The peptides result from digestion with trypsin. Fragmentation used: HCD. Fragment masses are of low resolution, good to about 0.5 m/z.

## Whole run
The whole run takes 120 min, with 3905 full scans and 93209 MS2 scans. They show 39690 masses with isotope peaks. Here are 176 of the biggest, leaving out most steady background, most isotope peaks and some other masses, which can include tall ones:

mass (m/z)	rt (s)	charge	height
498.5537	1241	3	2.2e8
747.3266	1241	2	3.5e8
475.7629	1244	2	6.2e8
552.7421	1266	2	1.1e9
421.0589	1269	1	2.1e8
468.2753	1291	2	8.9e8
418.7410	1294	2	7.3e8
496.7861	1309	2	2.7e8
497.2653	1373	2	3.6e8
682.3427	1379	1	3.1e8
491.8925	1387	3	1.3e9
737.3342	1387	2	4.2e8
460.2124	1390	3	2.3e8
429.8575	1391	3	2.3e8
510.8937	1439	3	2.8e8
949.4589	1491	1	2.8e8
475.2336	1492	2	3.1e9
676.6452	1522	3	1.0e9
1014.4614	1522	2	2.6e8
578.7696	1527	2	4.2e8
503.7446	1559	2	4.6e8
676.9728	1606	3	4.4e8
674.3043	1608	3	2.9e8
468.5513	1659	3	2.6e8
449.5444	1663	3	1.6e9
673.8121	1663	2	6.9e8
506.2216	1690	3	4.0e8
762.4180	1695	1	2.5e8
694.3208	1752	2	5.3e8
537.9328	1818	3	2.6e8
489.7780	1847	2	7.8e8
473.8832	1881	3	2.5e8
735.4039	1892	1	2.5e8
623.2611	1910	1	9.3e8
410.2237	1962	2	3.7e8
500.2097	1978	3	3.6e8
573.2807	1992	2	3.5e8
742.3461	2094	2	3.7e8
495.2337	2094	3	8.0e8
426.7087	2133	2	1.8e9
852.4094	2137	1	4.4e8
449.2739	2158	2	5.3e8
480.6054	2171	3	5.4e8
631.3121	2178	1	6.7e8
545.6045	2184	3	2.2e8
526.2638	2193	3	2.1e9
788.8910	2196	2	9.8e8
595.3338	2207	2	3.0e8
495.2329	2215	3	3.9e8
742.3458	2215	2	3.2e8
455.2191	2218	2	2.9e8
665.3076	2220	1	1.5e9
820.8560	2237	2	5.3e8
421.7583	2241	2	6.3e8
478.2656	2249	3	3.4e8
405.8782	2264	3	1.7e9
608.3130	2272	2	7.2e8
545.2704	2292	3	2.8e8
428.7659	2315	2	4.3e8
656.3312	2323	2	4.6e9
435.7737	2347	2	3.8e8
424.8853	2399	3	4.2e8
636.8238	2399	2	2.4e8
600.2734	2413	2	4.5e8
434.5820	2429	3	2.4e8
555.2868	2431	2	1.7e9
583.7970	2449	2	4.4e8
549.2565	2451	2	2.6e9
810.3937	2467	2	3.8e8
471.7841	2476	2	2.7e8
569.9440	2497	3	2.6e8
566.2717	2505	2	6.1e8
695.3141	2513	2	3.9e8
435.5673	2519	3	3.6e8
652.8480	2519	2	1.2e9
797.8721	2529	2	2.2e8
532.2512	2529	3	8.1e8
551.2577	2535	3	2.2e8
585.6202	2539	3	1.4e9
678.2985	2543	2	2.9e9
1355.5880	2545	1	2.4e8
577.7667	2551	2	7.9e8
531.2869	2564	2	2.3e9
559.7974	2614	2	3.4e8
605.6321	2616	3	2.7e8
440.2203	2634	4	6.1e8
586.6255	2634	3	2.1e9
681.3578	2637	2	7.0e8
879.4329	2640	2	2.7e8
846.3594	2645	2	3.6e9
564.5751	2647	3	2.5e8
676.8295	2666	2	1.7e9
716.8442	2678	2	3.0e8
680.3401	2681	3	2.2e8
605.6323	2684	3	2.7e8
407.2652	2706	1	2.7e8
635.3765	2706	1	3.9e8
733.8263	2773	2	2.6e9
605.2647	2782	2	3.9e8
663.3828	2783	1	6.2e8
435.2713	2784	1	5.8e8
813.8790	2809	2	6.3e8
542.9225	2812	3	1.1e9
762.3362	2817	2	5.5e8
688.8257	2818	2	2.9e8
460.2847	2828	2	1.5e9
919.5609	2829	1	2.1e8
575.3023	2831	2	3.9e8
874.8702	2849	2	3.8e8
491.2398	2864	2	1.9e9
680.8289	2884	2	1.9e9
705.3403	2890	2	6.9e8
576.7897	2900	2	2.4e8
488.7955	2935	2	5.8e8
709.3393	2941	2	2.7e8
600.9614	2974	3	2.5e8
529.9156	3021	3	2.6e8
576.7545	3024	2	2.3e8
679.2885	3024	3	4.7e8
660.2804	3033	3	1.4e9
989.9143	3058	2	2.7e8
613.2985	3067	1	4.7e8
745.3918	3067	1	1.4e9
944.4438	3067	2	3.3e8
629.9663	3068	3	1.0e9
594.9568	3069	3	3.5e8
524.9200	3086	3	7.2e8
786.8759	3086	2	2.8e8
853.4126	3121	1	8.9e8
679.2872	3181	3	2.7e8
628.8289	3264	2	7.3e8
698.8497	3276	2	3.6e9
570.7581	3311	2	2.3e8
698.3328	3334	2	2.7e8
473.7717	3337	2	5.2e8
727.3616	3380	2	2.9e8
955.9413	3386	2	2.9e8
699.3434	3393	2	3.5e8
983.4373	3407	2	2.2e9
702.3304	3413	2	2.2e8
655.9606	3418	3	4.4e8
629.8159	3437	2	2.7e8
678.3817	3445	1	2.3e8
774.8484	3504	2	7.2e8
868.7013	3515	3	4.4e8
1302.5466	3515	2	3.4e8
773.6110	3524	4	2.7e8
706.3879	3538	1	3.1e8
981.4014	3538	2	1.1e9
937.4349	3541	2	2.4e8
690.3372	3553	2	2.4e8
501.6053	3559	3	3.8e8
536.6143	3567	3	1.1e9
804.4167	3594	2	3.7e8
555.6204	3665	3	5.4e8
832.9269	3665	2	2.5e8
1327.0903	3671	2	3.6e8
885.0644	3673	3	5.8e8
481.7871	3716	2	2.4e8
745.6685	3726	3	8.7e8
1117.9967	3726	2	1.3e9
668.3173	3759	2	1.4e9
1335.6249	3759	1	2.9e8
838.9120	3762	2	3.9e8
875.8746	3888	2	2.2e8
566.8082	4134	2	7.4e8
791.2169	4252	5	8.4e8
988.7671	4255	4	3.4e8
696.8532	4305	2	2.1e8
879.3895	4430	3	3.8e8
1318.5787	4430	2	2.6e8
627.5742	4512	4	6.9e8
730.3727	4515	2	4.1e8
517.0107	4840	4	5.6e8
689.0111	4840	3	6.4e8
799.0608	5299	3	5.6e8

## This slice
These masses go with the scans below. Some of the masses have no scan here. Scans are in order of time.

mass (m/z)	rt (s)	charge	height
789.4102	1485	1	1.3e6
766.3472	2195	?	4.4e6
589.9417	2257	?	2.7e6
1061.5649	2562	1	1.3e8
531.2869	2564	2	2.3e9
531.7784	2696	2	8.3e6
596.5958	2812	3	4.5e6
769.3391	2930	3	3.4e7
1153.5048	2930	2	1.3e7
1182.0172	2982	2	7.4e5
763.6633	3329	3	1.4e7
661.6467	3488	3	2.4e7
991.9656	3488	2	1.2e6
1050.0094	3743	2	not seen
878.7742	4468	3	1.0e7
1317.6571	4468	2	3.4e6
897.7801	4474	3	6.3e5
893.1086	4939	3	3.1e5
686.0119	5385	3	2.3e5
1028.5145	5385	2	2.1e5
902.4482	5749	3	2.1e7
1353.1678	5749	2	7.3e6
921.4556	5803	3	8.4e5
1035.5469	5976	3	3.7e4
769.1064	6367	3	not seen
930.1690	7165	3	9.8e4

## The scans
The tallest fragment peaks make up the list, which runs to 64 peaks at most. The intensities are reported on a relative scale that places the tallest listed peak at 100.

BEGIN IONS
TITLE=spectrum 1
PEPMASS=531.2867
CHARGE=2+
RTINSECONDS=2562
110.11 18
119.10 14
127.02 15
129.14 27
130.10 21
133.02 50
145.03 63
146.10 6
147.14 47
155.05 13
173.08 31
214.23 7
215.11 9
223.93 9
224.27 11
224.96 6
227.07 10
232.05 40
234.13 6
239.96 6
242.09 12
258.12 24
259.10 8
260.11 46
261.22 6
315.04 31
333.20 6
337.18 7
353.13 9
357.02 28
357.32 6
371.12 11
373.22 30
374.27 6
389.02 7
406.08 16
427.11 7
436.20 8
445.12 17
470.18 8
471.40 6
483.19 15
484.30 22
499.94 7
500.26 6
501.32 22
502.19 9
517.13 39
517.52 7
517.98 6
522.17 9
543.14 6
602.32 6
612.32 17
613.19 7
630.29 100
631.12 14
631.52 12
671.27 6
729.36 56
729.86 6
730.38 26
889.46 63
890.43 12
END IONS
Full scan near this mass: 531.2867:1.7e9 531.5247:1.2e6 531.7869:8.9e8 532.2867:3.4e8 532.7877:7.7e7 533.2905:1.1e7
Peak labels: [(129.14, "y1-H2O"), (145.03, "a2"), (147.14, "y1"), (155.05, "b2-H2O"), (173.08, "b2"), (260.11, "y2"), (315.04, "b3-H2O"), (333.20, "b3"), (373.22, "y3"), (374.27, "y3 iso1"), (436.20, "y7-H2O^2+"), (445.12, "y7^2+"), (484.30, "y4-NH3"), (501.32, "y4"), (502.19, "y4 iso1"), (522.17, "p-H2O^2+"), (543.14, "b5-H2O"), (612.32, "y5-H2O"), (613.19, "y5-H2O iso1"), (630.29, "y5"), (631.12, "y5 iso1"), (671.27, "b6-H2O"), (729.36, "y6"), (889.46, "y7"), (890.43, "y7 iso1")]
Peptide: ATC(cam)VEQILK
Confidence in the match: 0.99

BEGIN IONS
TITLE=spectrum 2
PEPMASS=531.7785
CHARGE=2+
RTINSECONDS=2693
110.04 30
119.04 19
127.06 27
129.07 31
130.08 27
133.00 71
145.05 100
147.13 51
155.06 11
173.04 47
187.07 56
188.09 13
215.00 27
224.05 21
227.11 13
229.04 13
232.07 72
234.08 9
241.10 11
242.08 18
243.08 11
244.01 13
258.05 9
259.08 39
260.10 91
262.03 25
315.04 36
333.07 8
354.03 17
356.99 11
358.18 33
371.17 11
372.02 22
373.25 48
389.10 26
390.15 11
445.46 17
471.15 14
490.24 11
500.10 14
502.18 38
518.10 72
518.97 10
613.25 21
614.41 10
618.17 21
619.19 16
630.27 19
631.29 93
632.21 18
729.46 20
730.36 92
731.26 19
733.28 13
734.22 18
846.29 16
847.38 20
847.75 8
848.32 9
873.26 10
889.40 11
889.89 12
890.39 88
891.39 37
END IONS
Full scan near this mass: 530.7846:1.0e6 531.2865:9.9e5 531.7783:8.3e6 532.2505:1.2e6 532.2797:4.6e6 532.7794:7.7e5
Relative to scan 1, the neutral mass is about 0.98 Da heavier. The peaks in common include scan 1's b2, b3, y1, y2 and y3.
Peak labels: [(129.07, "y1-H2O"), (145.05, "a2"), (147.13, "y1"), (155.06, "b2-H2O"), (173.04, "b2"), (242.08, "y2-H2O"), (260.10, "y2"), (315.04, "b3-H2O"), (333.07, "b3"), (373.25, "y3"), (502.18, "y4"), (613.25, "y5-H2O"), (614.41, "y5-H2O iso1"), (631.29, "y5"), (632.21, "y5 iso1"), (730.36, "y6"), (731.26, "y6 iso1"), (890.39, "y7"), (891.39, "y7 iso1")]
Peptide: ATC(cam)VEQ(deam)ILK
Confidence in the match: 0.99

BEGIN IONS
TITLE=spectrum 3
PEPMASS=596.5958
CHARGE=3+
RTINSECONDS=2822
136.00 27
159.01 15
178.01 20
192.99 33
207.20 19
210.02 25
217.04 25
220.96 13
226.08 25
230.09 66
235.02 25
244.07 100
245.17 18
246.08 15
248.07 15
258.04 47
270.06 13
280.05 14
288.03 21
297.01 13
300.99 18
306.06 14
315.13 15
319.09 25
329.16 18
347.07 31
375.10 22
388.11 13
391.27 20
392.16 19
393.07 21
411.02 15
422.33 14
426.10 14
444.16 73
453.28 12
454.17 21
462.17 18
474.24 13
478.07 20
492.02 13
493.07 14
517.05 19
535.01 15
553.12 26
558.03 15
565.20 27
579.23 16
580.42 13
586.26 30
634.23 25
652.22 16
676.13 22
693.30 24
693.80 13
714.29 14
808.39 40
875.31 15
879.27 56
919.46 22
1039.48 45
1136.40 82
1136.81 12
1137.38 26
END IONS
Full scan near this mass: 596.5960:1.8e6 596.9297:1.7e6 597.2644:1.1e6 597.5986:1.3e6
Peak labels: [(217.04, "b2-H2O"), (226.08, "y2-H2O"), (235.02, "b2"), (244.07, "y2"), (288.03, "b3-H2O"), (306.06, "b3"), (347.07, "y6^2+"), (375.10, "b4-H2O or b7^2+"), (391.27, "y3"), (393.07, "b4"), (478.07, "y4"), (553.12, "b5"), (565.20, "y5"), (634.23, "b6-H2O"), (652.22, "b6"), (693.30, "y6"), (808.39, "y7"), (879.27, "y8"), (1039.48, "y9"), (1136.40, "y10")]
Peptide: FSASC(cam)VPC(cam)ADQSSFPK
Confidence in the match: 0.99

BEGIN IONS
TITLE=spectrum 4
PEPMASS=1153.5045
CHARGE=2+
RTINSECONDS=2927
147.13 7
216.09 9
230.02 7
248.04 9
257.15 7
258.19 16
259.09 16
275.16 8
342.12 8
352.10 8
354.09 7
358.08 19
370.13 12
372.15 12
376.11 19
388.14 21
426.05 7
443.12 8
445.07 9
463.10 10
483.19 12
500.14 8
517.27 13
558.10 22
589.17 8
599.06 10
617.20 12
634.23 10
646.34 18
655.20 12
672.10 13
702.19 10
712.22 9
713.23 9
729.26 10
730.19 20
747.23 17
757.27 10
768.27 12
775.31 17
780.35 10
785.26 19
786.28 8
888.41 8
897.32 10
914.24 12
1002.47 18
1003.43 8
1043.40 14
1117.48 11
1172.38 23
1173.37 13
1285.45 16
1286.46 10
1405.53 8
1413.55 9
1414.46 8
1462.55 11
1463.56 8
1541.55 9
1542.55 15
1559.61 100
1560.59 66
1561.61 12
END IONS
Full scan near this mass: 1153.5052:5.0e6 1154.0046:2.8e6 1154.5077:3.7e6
Peak labels: [(147.13, "y1"), (230.02, "b2-H2O"), (248.04, "b2"), (257.15, "y2-H2O"), (258.19, "y2-NH3"), (275.16, "y2"), (358.08, "b3-H2O"), (370.13, "y3-H2O"), (376.11, "b3"), (388.14, "y3"), (445.07, "b4-H2O"), (463.10, "b4"), (500.14, "y4-NH3"), (517.27, "y4"), (617.20, "b6-NH3"), (634.23, "b6"), (646.34, "y5"), (729.26, "b7-H2O"), (730.19, "b7-NH3"), (747.23, "b7"), (775.31, "y6"), (780.35, "y13^2+"), (888.41, "y7"), (1002.47, "y8"), (1003.43, "y8 iso1"), (1043.40, "b10-H2O"), (1117.48, "y9"), (1172.38, "b11-NH3"), (1173.37, "b11-NH3 iso1"), (1405.53, "y11"), (1462.55, "y12"), (1463.56, "y12 iso1"), (1559.61, "y13"), (1560.59, "y13 iso1")]
Peptide: C(cam)SQSGNLPGC(cam)QDNLEEELQK
Confidence in the match: 0.99

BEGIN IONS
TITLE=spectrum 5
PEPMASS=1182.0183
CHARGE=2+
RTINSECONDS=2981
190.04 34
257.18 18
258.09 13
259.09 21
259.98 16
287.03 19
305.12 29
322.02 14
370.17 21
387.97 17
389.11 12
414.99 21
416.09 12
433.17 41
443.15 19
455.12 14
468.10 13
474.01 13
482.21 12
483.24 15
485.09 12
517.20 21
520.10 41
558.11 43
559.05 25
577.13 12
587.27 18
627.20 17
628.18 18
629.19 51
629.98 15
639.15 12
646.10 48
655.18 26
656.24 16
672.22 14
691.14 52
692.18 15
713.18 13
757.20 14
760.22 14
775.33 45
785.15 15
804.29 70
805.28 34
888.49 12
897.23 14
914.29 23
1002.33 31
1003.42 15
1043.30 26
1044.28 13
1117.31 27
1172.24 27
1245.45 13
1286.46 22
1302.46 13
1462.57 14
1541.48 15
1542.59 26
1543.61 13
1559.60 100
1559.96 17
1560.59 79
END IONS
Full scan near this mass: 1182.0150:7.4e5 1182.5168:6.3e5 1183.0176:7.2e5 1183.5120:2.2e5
Relative to scan 4, the neutral mass is about 57.03 Da heavier. Recurring here: that scan's y4, y5, y6, y7, y8, y9, y12 and y13. Moved by the same mass: scan 4's b2 to 305.12, b3 to 433.17, b4 to 520.10, b6 to 691.14, b7 to 804.29.
Peak labels: [(190.04, "a1"), (257.18, "y2-H2O"), (287.03, "b2-H2O"), (305.12, "b2"), (370.17, "y3-H2O"), (387.97, "y3"), (414.99, "b3-H2O"), (433.17, "b3"), (517.20, "y4"), (520.10, "b4"), (577.13, "b5"), (628.18, "y5-H2O"), (629.19, "y5-NH3"), (646.10, "y5"), (691.14, "b6"), (692.18, "b6 iso1"), (757.20, "y6-H2O"), (775.33, "y6"), (804.29, "b7"), (805.28, "b7 iso1"), (888.49, "y7"), (1002.33, "y8"), (1003.42, "y8 iso1"), (1117.31, "y9"), (1245.45, "y10"), (1462.57, "y12"), (1542.59, "y13-NH3"), (1543.61, "y13-NH3 iso1"), (1559.60, "y13")]
Peptide: (cam)-C(cam)SQSGNLPGC(cam)QDNLEEELQK
Confidence in the match: 0.75
Runners-up: anything else, 0.25

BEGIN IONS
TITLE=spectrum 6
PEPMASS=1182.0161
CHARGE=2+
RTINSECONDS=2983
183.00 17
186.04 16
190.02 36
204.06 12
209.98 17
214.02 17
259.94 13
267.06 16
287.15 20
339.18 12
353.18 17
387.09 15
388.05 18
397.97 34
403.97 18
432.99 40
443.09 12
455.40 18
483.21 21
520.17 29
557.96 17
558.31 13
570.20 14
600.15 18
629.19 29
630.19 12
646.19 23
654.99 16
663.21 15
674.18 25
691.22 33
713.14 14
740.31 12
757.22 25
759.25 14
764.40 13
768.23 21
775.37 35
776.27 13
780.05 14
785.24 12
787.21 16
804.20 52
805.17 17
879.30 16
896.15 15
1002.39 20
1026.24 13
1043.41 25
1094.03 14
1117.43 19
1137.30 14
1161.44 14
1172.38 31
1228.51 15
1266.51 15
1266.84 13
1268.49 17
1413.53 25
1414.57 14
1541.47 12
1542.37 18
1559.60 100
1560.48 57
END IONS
Peak labels: [(190.02, "a1"), (388.05, "y3"), (432.99, "b3"), (520.17, "b4"), (629.19, "y5-NH3"), (630.19, "y5-NH3 iso1"), (646.19, "y5"), (663.21, "a6"), (674.18, "b6-NH3"), (691.22, "b6"), (775.37, "y6"), (787.21, "b7-NH3"), (804.20, "b7"), (805.17, "b7 iso1"), (1002.39, "y8"), (1117.43, "y9"), (1559.60, "y13"), (1560.48, "y13 iso1")]
Peptide: (cam)-C(cam)SQSGNLPGC(cam)QDNLEEELQK
Confidence in the match: 0.35
Runners-up: anything else, 0.65

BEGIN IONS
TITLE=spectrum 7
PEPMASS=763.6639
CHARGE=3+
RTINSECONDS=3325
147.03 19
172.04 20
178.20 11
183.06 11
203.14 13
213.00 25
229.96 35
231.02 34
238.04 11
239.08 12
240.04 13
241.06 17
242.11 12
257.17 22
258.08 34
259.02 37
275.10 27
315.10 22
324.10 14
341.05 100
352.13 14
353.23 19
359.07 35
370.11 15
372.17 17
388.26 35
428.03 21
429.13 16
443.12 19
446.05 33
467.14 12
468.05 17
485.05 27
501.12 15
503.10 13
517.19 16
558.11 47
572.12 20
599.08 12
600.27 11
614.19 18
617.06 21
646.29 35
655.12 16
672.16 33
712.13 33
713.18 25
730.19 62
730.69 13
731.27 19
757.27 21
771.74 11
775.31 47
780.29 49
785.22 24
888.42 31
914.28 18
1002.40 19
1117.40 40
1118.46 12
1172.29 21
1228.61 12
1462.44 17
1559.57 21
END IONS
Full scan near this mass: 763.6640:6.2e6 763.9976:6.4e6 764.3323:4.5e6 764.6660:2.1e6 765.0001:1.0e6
Against scan 4, this peptide measures about 17.02 Da lighter. Recurring here: scan 4's y4, y5, y6, y7, y8, y9, y13 and y13^2+. Shifted by that mass: scan 4's b3 to 359.07, b4 to 446.05, b6 to 617.06, b7 to 730.19.
Peak labels: [(147.03, "y1"), (213.00, "b2-H2O"), (257.17, "y2-H2O"), (258.08, "y2-NH3"), (259.02, "y4^2+"), (275.10, "y2"), (341.05, "b3-H2O"), (359.07, "b3"), (370.11, "y3-H2O"), (388.26, "y3"), (428.03, "b4-H2O"), (446.05, "b4"), (485.05, "b5-H2O"), (503.10, "b5"), (517.19, "y4"), (599.08, "b6-H2O"), (617.06, "b6"), (646.29, "y5"), (712.13, "b7-H2O"), (730.19, "b7"), (775.31, "y6"), (780.29, "y13^2+"), (888.42, "y7"), (1002.40, "y8"), (1117.40, "y9"), (1118.46, "y9 iso1"), (1172.29, "b11"), (1559.57, "y13")]
Peptide: C(pyrocam)SQSGNLPGC(cam)QDNLEEELQK
Confidence in the match: 0.75
Runners-up: anything else, 0.25

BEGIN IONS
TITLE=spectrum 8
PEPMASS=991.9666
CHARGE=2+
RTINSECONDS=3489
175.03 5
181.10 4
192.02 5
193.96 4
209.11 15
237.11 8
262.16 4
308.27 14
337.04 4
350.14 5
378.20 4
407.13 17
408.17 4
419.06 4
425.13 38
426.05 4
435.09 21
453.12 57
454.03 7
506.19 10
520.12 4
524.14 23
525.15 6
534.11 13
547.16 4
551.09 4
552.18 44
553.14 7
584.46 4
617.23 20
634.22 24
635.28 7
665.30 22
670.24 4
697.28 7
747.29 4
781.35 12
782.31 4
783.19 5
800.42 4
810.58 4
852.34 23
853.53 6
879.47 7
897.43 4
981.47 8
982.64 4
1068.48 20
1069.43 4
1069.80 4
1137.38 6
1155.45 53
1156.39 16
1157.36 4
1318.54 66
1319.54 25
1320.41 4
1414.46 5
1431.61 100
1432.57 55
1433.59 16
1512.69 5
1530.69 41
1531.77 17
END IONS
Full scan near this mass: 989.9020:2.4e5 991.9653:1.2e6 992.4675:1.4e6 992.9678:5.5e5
Peak labels: [(175.03, "y1"), (419.06, "y3-NH3"), (425.13, "a4"), (435.09, "b4-H2O"), (453.12, "b4"), (454.03, "b4 iso1"), (520.12, "y4-NH3"), (524.14, "a5"), (534.11, "b5-H2O"), (552.18, "b5"), (553.14, "b5 iso1"), (617.23, "y5-NH3"), (634.22, "y5"), (635.28, "y5 iso1"), (665.30, "b6"), (781.35, "y6"), (782.31, "y6 iso1"), (800.42, "a7"), (852.34, "y7"), (853.53, "y7 iso1"), (897.43, "b8-H2O"), (981.47, "y8"), (982.64, "y8 iso1"), (1068.48, "y9"), (1069.43, "y9 iso1"), (1137.38, "y10-H2O"), (1155.45, "y10"), (1156.39, "y10 iso1"), (1318.54, "y11"), (1319.54, "y11 iso1"), (1431.61, "y12"), (1432.57, "y12 iso1"), (1512.69, "y13-H2O"), (1530.69, "y13"), (1531.77, "y13 iso1")]
Peptide: EDAHVLYSSEAFPTNFR
Confidence in the match: 0.99

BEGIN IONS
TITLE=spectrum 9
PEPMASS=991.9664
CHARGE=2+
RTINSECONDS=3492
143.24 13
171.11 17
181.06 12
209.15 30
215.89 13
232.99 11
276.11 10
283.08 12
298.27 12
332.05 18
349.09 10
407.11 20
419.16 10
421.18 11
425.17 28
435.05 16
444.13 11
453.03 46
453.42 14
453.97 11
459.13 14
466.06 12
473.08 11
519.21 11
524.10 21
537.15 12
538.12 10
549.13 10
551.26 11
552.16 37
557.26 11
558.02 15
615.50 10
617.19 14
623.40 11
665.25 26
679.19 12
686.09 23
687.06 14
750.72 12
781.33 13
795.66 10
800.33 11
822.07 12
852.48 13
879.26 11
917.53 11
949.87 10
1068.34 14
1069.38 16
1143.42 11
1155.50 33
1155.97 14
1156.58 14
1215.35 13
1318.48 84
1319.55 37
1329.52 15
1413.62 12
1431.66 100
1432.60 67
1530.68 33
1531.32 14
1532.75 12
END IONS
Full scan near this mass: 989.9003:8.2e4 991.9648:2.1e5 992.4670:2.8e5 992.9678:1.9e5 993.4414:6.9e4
The same precursor as scan 8 and at about the same time. Recurring here: that scan's b6, y6, y7, y9, y10, y11, y12 and y13.
Peak labels: [(419.16, "y3-NH3"), (425.17, "a4"), (435.05, "b4-H2O"), (453.03, "b4"), (519.21, "y4-H2O"), (524.10, "a5"), (537.15, "y4"), (552.16, "b5"), (617.19, "y5-NH3"), (665.25, "b6"), (781.33, "y6"), (800.33, "a7"), (852.48, "y7"), (1068.34, "y9"), (1155.50, "y10"), (1318.48, "y11"), (1319.55, "y11 iso1"), (1413.62, "y12-H2O"), (1431.66, "y12"), (1432.60, "y12 iso1"), (1530.68, "y13")]
Peptide: EDAHVLYSSEAFPTNFR
Confidence in the match: 0.99

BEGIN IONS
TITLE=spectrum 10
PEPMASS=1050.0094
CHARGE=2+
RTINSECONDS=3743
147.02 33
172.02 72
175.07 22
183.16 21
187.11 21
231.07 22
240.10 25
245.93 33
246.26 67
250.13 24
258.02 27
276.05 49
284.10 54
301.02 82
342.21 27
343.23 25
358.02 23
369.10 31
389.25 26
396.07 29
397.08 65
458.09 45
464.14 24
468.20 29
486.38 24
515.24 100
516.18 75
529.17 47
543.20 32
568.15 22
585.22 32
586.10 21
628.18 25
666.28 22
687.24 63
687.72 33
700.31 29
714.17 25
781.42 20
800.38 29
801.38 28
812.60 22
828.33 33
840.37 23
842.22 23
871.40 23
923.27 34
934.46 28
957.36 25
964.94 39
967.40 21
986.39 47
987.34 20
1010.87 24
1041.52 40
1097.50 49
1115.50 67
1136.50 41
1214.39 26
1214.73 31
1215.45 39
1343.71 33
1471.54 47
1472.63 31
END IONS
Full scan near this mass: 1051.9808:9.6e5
Peak labels: [(147.02, "y1"), (172.02, "b1"), (246.26, "y2"), (284.10, "b2-NH3"), (301.02, "b2"), (396.07, "b3-H2O"), (397.08, "b3-NH3"), (458.09, "y4"), (515.24, "y5"), (529.17, "b4"), (628.18, "b5"), (687.24, "y7"), (800.38, "y8"), (964.94, "y18^2+"), (967.40, "b8-NH3"), (986.39, "y10"), (987.34, "y10 iso1"), (1115.50, "y11"), (1214.39, "y12"), (1471.54, "y14"), (1472.63, "y14 iso1")]
Peptide: (carb)-QELDVEKVEGELGDGPDVK
Confidence in the match: 0.85
Runners-up: anything else, 0.15

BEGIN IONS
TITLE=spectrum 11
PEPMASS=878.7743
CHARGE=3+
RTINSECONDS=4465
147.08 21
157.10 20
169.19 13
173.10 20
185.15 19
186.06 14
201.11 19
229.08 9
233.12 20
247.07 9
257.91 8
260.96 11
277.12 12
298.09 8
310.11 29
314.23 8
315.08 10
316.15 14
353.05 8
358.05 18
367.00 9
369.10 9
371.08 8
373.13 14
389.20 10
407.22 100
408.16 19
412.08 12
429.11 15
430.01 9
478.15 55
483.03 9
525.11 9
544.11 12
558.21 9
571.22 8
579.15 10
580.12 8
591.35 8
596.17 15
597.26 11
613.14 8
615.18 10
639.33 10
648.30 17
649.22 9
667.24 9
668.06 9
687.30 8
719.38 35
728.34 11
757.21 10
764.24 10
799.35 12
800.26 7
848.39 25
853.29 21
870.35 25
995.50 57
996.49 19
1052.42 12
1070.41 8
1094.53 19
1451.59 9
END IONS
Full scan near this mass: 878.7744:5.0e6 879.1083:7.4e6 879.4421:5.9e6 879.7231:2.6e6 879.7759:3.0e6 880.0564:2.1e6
Peak labels: [(147.08, "y1"), (157.10, "a2"), (185.15, "b2"), (298.09, "b6-H2O^2+"), (310.11, "y2"), (389.20, "y3-H2O"), (407.22, "y3"), (408.16, "y3 iso1"), (478.15, "y4"), (591.35, "y5"), (613.14, "b6"), (648.30, "y6"), (649.22, "y6 iso1"), (667.24, "b7-NH3"), (719.38, "y7"), (799.35, "b8"), (800.26, "b8 iso1"), (848.39, "y8"), (853.29, "b9-NH3"), (870.35, "b9"), (995.50, "y9"), (996.49, "y9 iso1"), (1052.42, "b11-H2O"), (1070.41, "b11"), (1094.53, "y10"), (1451.59, "y14")]
Peptide: AIANNEADAISLDGGQVFEAGLAPYK
Confidence in the match: 0.99

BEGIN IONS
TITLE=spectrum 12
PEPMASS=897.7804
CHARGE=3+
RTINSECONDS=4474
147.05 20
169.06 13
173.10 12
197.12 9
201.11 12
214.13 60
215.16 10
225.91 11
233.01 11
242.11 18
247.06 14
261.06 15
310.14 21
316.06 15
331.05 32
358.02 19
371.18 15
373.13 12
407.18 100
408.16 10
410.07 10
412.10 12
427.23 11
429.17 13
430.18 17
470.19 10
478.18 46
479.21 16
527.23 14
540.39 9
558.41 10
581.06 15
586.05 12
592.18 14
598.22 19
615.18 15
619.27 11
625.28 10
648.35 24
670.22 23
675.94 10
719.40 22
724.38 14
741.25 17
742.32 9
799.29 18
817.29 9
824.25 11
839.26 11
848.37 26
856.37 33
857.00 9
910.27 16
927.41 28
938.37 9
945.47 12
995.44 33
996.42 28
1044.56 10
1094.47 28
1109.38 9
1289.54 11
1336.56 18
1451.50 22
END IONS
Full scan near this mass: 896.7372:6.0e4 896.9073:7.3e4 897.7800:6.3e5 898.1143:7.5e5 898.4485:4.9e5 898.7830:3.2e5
Compared with scan 11, the neutral mass is about 57.02 Da heavier. Shared peaks include that scan's y2, y3, y4, y6, y7, y8, y9 and y10. Moved by the same mass: that scan's b2 to 242.11, b6 to 670.22, b8 to 856.37, b9 to 927.41.
Peak labels: [(147.05, "y1"), (214.13, "a2"), (242.11, "b2"), (310.14, "y2"), (407.18, "y3"), (408.16, "y3 iso1"), (427.23, "b4"), (478.18, "y4"), (479.21, "y4 iso1"), (648.35, "y6"), (670.22, "b6"), (719.40, "y7"), (741.25, "b7"), (742.32, "b7 iso1"), (799.29, "b16^2+"), (839.26, "b8-NH3"), (848.37, "y8"), (856.37, "b8"), (927.41, "b9"), (995.44, "y9"), (1094.47, "y10"), (1109.38, "b11-H2O"), (1336.56, "y13")]
Peptide: (cam)-AIANNEADAISLDGGQVFEAGLAPYK
Confidence in the match: 0.60
Runners-up: anything else, 0.40

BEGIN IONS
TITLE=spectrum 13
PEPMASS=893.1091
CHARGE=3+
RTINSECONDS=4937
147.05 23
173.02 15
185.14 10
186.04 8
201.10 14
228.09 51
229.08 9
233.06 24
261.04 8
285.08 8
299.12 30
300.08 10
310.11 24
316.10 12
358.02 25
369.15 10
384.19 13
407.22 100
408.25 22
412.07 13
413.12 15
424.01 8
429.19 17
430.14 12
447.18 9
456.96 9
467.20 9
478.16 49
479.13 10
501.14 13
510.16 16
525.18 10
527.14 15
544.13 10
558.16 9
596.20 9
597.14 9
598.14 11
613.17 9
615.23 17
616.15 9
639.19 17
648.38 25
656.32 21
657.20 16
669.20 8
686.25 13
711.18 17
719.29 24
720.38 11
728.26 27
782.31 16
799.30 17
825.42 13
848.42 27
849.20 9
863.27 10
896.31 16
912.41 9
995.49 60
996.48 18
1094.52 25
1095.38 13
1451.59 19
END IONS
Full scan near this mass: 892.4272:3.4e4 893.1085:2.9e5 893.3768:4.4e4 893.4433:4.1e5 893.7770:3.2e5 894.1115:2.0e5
Relative to scan 11, this peptide measures about 43.00 Da heavier. The peaks in common include scan 11's y2, y3, y4, y6, y8, y9, y10 and y14. Moved by the same mass: scan 11's b2 to 228.09, b6 to 656.32.
Peak labels: [(147.05, "y1"), (228.09, "b2"), (299.12, "b3"), (310.11, "y2"), (407.22, "y3"), (408.25, "y3 iso1"), (413.12, "b4"), (478.16, "y4"), (479.13, "y4 iso1"), (510.16, "b5-NH3"), (527.14, "b5"), (639.19, "b6-NH3"), (648.38, "y6"), (656.32, "b6"), (719.29, "y7 or b15-H2O^2+"), (728.26, "b15^2+"), (848.42, "y8"), (896.31, "b9-NH3"), (995.49, "y9"), (996.48, "y9 iso1"), (1094.52, "y10"), (1095.38, "y10 iso1"), (1451.59, "y14")]
Peptide: (carb)-AIANNEADAISLDGGQVFEAGLAPYK
Confidence in the match: 0.75
Runners-up: anything else, 0.25

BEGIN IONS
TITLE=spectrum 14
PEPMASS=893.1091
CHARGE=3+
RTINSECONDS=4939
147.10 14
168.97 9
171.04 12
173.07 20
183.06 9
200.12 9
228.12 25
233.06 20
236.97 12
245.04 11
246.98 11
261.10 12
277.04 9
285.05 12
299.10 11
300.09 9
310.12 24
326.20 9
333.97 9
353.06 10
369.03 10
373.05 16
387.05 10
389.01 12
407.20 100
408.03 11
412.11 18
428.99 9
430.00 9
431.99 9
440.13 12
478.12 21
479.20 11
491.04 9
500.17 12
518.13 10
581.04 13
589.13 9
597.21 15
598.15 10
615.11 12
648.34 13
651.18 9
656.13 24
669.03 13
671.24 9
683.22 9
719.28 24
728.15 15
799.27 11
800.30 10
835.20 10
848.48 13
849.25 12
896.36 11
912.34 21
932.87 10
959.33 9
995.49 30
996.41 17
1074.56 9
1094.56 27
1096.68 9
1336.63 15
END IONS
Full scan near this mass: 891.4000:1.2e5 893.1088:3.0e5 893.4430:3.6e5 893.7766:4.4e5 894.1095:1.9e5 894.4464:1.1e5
Compared with scan 11, the neutral mass is about 43.00 Da heavier. Shared peaks include that scan's y2, y3, y4, y6, y7, y8, y9 and y10. Shifted by that mass: scan 11's b2 to 228.12.
Peak labels: [(147.10, "y1"), (200.12, "a2"), (228.12, "b2"), (299.10, "b3"), (310.12, "y2"), (407.20, "y3"), (408.03, "y3 iso1"), (478.12, "y4"), (648.34, "y6"), (669.03, "y13^2+"), (671.24, "b13^2+"), (719.28, "y7"), (848.48, "y8"), (896.36, "b9-NH3"), (995.49, "y9"), (996.41, "y9 iso1"), (1094.56, "y10"), (1336.63, "y13")]
Peptide: (carb)-AIANNEADAISLDGGQVFEAGLAPYK
Confidence in the match: 0.80
Runners-up: anything else, 0.20

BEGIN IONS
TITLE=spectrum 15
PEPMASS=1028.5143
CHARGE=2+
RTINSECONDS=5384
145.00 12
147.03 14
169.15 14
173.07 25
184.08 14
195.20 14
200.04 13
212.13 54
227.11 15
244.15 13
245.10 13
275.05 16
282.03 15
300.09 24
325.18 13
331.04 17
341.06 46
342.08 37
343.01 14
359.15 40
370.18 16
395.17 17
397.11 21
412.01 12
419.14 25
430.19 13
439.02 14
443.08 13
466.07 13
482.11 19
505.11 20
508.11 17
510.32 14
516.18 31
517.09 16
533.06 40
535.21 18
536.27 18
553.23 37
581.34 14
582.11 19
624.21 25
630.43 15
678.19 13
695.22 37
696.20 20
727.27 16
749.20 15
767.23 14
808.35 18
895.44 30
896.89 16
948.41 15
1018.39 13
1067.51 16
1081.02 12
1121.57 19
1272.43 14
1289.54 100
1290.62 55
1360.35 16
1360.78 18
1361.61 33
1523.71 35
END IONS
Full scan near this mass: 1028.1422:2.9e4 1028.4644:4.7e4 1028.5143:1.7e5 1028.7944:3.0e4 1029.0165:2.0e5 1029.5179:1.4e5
Peak labels: no ion series assigned
Peptide: no reliable match

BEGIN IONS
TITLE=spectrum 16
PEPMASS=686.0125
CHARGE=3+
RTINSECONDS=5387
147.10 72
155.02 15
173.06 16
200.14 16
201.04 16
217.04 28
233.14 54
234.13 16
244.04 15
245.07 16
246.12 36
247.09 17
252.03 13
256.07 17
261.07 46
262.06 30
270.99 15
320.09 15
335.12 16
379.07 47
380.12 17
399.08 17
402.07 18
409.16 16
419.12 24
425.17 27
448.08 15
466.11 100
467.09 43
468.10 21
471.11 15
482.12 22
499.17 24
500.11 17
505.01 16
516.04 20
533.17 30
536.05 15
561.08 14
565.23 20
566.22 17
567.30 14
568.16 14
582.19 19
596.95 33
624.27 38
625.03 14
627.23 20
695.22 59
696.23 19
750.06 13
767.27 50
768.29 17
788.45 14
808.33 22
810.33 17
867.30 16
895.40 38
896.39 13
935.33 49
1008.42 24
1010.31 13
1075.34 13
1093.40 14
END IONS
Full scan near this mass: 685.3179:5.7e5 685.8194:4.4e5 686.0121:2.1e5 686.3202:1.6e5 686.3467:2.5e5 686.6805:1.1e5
Peak labels: [(147.10, "y1"), (244.04, "y2-H2O"), (245.07, "y2-NH3"), (262.06, "y2"), (402.07, "b3"), (425.17, "y3"), (505.01, "y9^2+"), (533.17, "b4"), (596.95, "y11^2+"), (624.27, "y5"), (695.22, "y6"), (767.27, "b6"), (768.29, "b6 iso1"), (808.33, "y7"), (895.40, "y8"), (896.39, "y8 iso1"), (935.33, "b8"), (1008.42, "y9")]
Peptide: (carb)-NPFMYAPAILSLAAQYDK
Confidence in the match: 0.80
Runners-up: anything else, 0.20

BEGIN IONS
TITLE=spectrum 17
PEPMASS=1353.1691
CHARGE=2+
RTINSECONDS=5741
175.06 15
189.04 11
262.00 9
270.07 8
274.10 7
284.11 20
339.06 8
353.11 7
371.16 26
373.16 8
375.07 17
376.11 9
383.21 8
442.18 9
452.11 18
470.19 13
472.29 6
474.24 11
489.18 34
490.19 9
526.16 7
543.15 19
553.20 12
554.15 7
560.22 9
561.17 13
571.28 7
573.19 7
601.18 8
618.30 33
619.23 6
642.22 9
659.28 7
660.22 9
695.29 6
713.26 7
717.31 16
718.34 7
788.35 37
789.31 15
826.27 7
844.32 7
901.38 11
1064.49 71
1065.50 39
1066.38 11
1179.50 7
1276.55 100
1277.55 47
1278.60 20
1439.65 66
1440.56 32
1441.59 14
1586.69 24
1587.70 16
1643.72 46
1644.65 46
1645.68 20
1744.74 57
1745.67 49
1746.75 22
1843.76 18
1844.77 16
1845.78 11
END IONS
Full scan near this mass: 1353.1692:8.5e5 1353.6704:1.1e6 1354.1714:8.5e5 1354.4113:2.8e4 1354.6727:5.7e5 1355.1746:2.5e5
Peak labels: [(175.06, "y1"), (189.04, "b2"), (274.10, "a3"), (284.11, "b3-H2O"), (371.16, "b4-H2O"), (470.19, "b5-H2O"), (472.29, "y3-NH3"), (489.18, "y3"), (490.19, "y3 iso1"), (561.17, "a6"), (571.28, "b6-H2O"), (601.18, "y4-NH3"), (618.30, "y4"), (619.23, "y4 iso1"), (717.31, "y5"), (718.34, "y5 iso1"), (788.35, "y6"), (789.31, "y6 iso1"), (844.32, "b8-H2O"), (901.38, "y7"), (1064.49, "y8"), (1065.50, "y8 iso1"), (1179.50, "y9"), (1276.55, "y10"), (1277.55, "y10 iso1"), (1439.65, "y11"), (1440.56, "y11 iso1"), (1586.69, "y12"), (1587.70, "y12 iso1"), (1643.72, "y13"), (1644.65, "y13 iso1"), (1744.74, "y14"), (1745.67, "y14 iso1"), (1843.76, "y15"), (1844.77, "y15 iso1")]
Peptide: STLSVTC(cam)LVTGFYPDYIAVEWQR
Confidence in the match: 0.99

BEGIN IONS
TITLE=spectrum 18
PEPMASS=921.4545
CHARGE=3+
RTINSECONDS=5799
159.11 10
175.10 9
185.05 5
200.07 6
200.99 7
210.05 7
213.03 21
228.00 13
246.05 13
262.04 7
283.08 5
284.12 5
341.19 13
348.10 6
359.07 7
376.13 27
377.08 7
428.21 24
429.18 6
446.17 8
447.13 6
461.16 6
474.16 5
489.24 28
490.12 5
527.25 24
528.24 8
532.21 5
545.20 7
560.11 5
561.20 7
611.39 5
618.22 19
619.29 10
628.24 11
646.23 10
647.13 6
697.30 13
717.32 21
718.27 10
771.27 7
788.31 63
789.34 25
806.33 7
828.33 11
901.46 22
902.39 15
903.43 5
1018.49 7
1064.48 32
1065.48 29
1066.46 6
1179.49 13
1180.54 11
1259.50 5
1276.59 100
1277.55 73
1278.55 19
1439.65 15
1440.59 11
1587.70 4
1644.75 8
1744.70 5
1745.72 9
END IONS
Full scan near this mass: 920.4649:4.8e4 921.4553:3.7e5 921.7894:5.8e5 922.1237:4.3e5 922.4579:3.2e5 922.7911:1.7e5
Against scan 17, the neutral mass is about 57.02 Da heavier. Shared peaks include that scan's y5, y6, y7, y8, y9, y10, y11 and y14. Moved by the same mass: scan 17's b2 to 246.05.
Peak labels: [(159.11, "immonium W"), (175.10, "y1"), (228.00, "b2-H2O"), (246.05, "b2"), (341.19, "b3-H2O"), (428.21, "b4-H2O"), (429.18, "b4-H2O iso1"), (446.17, "b4"), (489.24, "y3"), (490.12, "y3 iso1"), (527.25, "b5-H2O"), (528.24, "b5-H2O iso1"), (545.20, "b5"), (618.22, "y4"), (619.29, "y4 iso1"), (628.24, "b6-H2O"), (646.23, "b6"), (717.32, "y5"), (718.27, "y5 iso1"), (771.27, "y6-NH3"), (788.31, "y6"), (789.34, "y6 iso1"), (806.33, "b7"), (901.46, "y7"), (902.39, "y7 iso1"), (1018.49, "b9"), (1064.48, "y8"), (1179.49, "y9"), (1180.54, "y9 iso1"), (1276.59, "y10"), (1277.55, "y10 iso1"), (1439.65, "y11"), (1440.59, "y11 iso1"), (1744.70, "y14")]
Peptide: (cam)-STLSVTC(cam)LVTGFYPDYIAVEWQR
Confidence in the match: 0.70
Runners-up: anything else, 0.30

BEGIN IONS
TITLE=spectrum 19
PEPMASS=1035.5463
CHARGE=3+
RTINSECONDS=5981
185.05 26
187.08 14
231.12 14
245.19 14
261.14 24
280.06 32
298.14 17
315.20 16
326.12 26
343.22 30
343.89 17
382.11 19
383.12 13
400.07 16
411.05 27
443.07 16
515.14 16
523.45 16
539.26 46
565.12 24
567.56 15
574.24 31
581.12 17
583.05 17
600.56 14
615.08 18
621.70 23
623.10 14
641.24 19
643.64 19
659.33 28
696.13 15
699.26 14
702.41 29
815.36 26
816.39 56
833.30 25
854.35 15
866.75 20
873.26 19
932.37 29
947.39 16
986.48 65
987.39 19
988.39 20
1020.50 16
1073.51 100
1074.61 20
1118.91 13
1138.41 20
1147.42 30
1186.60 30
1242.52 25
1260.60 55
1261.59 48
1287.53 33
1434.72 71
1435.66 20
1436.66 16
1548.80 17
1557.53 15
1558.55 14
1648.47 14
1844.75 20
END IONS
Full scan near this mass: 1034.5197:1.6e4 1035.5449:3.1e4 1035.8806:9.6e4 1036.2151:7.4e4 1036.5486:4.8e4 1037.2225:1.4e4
Peak labels: [(326.12, "y3-NH3"), (343.22, "y3"), (382.11, "b3-H2O"), (400.07, "b3"), (539.26, "y5"), (574.24, "b10^2+"), (702.41, "y6"), (815.36, "b7-H2O"), (816.39, "y7"), (833.30, "b7"), (932.37, "b8"), (986.48, "y9"), (987.39, "y9 iso1"), (1073.51, "y10"), (1074.61, "y10 iso1"), (1147.42, "b10"), (1186.60, "y11"), (1242.52, "b11-H2O"), (1260.60, "b11"), (1261.59, "b11 iso1"), (1287.53, "y12"), (1434.72, "y13"), (1435.66, "y13 iso1")]
Peptide: HYVSC(cam)SVVNTLPSIIFTISGINYPVPAR
Confidence in the match: 0.99

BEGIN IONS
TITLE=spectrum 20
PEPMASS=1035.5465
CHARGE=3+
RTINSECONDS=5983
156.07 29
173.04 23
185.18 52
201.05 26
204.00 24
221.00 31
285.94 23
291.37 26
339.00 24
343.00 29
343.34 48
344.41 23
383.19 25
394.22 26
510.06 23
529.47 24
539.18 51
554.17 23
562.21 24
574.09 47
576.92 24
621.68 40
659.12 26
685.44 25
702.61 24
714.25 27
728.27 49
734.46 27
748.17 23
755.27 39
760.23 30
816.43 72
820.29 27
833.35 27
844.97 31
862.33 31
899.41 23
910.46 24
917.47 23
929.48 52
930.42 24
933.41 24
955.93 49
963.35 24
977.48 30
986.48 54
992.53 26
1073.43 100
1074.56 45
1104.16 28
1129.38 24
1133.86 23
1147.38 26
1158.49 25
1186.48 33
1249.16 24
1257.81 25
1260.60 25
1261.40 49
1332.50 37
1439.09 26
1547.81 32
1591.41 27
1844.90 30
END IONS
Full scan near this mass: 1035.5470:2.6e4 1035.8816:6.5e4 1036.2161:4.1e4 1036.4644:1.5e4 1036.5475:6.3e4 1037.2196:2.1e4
The same precursor as scan 19 and at about the same time. Recurring here: that scan's b10^2+, b11, y3, y5, y7, y9, y10 and y11.
Peak labels: [(201.05, "b3^2+"), (343.34, "y3"), (539.18, "y5"), (574.09, "b10^2+"), (816.43, "y7"), (833.35, "b7"), (929.48, "y8"), (930.42, "y8 iso1"), (986.48, "y9"), (1073.43, "y10"), (1074.56, "y10 iso1"), (1129.38, "b10-H2O"), (1147.38, "b10"), (1186.48, "y11"), (1260.60, "b11"), (1332.50, "b24^2+"), (1547.81, "y14"), (1844.90, "y17")]
Peptide: HYVSC(cam)SVVNTLPSIIFTISGINYPVPAR
Confidence in the match: 0.99

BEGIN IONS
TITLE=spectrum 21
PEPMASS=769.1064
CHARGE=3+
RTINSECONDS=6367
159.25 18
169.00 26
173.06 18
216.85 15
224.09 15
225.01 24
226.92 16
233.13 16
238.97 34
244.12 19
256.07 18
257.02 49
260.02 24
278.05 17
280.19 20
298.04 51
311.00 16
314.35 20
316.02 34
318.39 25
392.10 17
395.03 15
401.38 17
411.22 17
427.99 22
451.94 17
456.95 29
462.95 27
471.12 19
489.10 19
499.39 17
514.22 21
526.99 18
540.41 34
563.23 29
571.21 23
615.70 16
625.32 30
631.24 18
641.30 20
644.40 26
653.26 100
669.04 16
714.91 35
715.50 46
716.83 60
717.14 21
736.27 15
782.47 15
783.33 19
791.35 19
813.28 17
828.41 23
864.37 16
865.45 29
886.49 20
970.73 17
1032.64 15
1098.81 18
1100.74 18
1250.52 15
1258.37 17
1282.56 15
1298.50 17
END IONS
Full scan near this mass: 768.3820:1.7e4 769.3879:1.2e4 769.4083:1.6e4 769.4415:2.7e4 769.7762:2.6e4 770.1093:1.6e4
Peak labels: [(169.00, "b2"), (244.12, "y2"), (298.04, "b3"), (411.22, "b4"), (625.32, "a6"), (644.40, "y6"), (653.26, "b6"), (715.50, "y7"), (828.41, "y8"), (865.45, "b8")]
Peptide: PAELELIVPSPAFILAAESLPK
Confidence in the match: 0.99

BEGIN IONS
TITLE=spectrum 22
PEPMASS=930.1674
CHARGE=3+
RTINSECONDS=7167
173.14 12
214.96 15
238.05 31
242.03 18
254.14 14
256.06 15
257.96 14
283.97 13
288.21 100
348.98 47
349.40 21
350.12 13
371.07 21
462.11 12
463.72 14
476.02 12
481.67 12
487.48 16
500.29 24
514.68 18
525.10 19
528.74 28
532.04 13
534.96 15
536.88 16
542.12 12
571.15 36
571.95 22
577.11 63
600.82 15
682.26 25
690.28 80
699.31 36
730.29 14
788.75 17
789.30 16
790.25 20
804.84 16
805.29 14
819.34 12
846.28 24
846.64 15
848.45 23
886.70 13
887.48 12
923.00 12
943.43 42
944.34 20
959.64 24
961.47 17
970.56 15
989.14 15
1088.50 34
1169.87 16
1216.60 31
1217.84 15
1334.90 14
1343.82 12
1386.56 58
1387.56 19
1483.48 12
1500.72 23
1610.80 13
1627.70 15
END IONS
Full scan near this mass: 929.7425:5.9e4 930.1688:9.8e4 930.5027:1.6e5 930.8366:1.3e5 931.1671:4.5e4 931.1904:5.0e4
Peak labels: [(288.21, "y2"), (348.98, "b2"), (462.11, "b3"), (500.29, "y4"), (571.15, "y5"), (577.11, "b4"), (682.26, "y6-NH3"), (690.28, "b5"), (699.31, "y6"), (730.29, "b13^2+"), (789.30, "b6"), (846.28, "y7"), (943.43, "b8-H2O"), (944.34, "b8-H2O iso1"), (959.64, "y8"), (961.47, "b8"), (1088.50, "y9"), (1216.60, "y10"), (1386.56, "y12"), (1387.56, "y12 iso1"), (1610.80, "y14-NH3"), (1627.70, "y14")]
Peptide: (cam)-YQLDLVATLSQLGLQELFQAPDLR
Confidence in the match: 0.75
Runners-up: anything else, 0.25

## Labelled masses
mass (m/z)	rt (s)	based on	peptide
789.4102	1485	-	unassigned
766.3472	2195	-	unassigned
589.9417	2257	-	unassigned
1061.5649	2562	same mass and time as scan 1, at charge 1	ATC(cam)VEQILK
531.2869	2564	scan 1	ATC(cam)VEQILK
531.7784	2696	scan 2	ATC(cam)VEQ(deam)ILK
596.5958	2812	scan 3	FSASC(cam)VPC(cam)ADQSSFPK
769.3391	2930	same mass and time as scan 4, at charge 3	C(cam)SQSGNLPGC(cam)QDNLEEELQK
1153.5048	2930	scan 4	C(cam)SQSGNLPGC(cam)QDNLEEELQK
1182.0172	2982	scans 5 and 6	(cam)-C(cam)SQSGNLPGC(cam)QDNLEEELQK (uncertain)
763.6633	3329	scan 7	C(pyrocam)SQSGNLPGC(cam)QDNLEEELQK (uncertain)
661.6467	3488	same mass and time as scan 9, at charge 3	EDAHVLYSSEAFPTNFR
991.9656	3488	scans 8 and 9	EDAHVLYSSEAFPTNFR
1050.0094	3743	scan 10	(carb)-QELDVEKVEGELGDGPDVK
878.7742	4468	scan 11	AIANNEADAISLDGGQVFEAGLAPYK
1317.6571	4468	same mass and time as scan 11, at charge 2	AIANNEADAISLDGGQVFEAGLAPYK
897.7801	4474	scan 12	(cam)-AIANNEADAISLDGGQVFEAGLAPYK (uncertain)
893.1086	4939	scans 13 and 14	(carb)-AIANNEADAISLDGGQVFEAGLAPYK (uncertain)
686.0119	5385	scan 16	(carb)-NPFMYAPAILSLAAQYDK (uncertain)
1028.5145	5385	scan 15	unassigned
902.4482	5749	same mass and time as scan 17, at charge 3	STLSVTC(cam)LVTGFYPDYIAVEWQR
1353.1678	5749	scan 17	STLSVTC(cam)LVTGFYPDYIAVEWQR
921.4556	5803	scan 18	(cam)-STLSVTC(cam)LVTGFYPDYIAVEWQR (uncertain)
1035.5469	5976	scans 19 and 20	HYVSC(cam)SVVNTLPSIIFTISGINYPVPAR
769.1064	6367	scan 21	PAELELIVPSPAFILAAESLPK
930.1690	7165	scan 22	(cam)-YQLDLVATLSQLGLQELFQAPDLR (uncertain)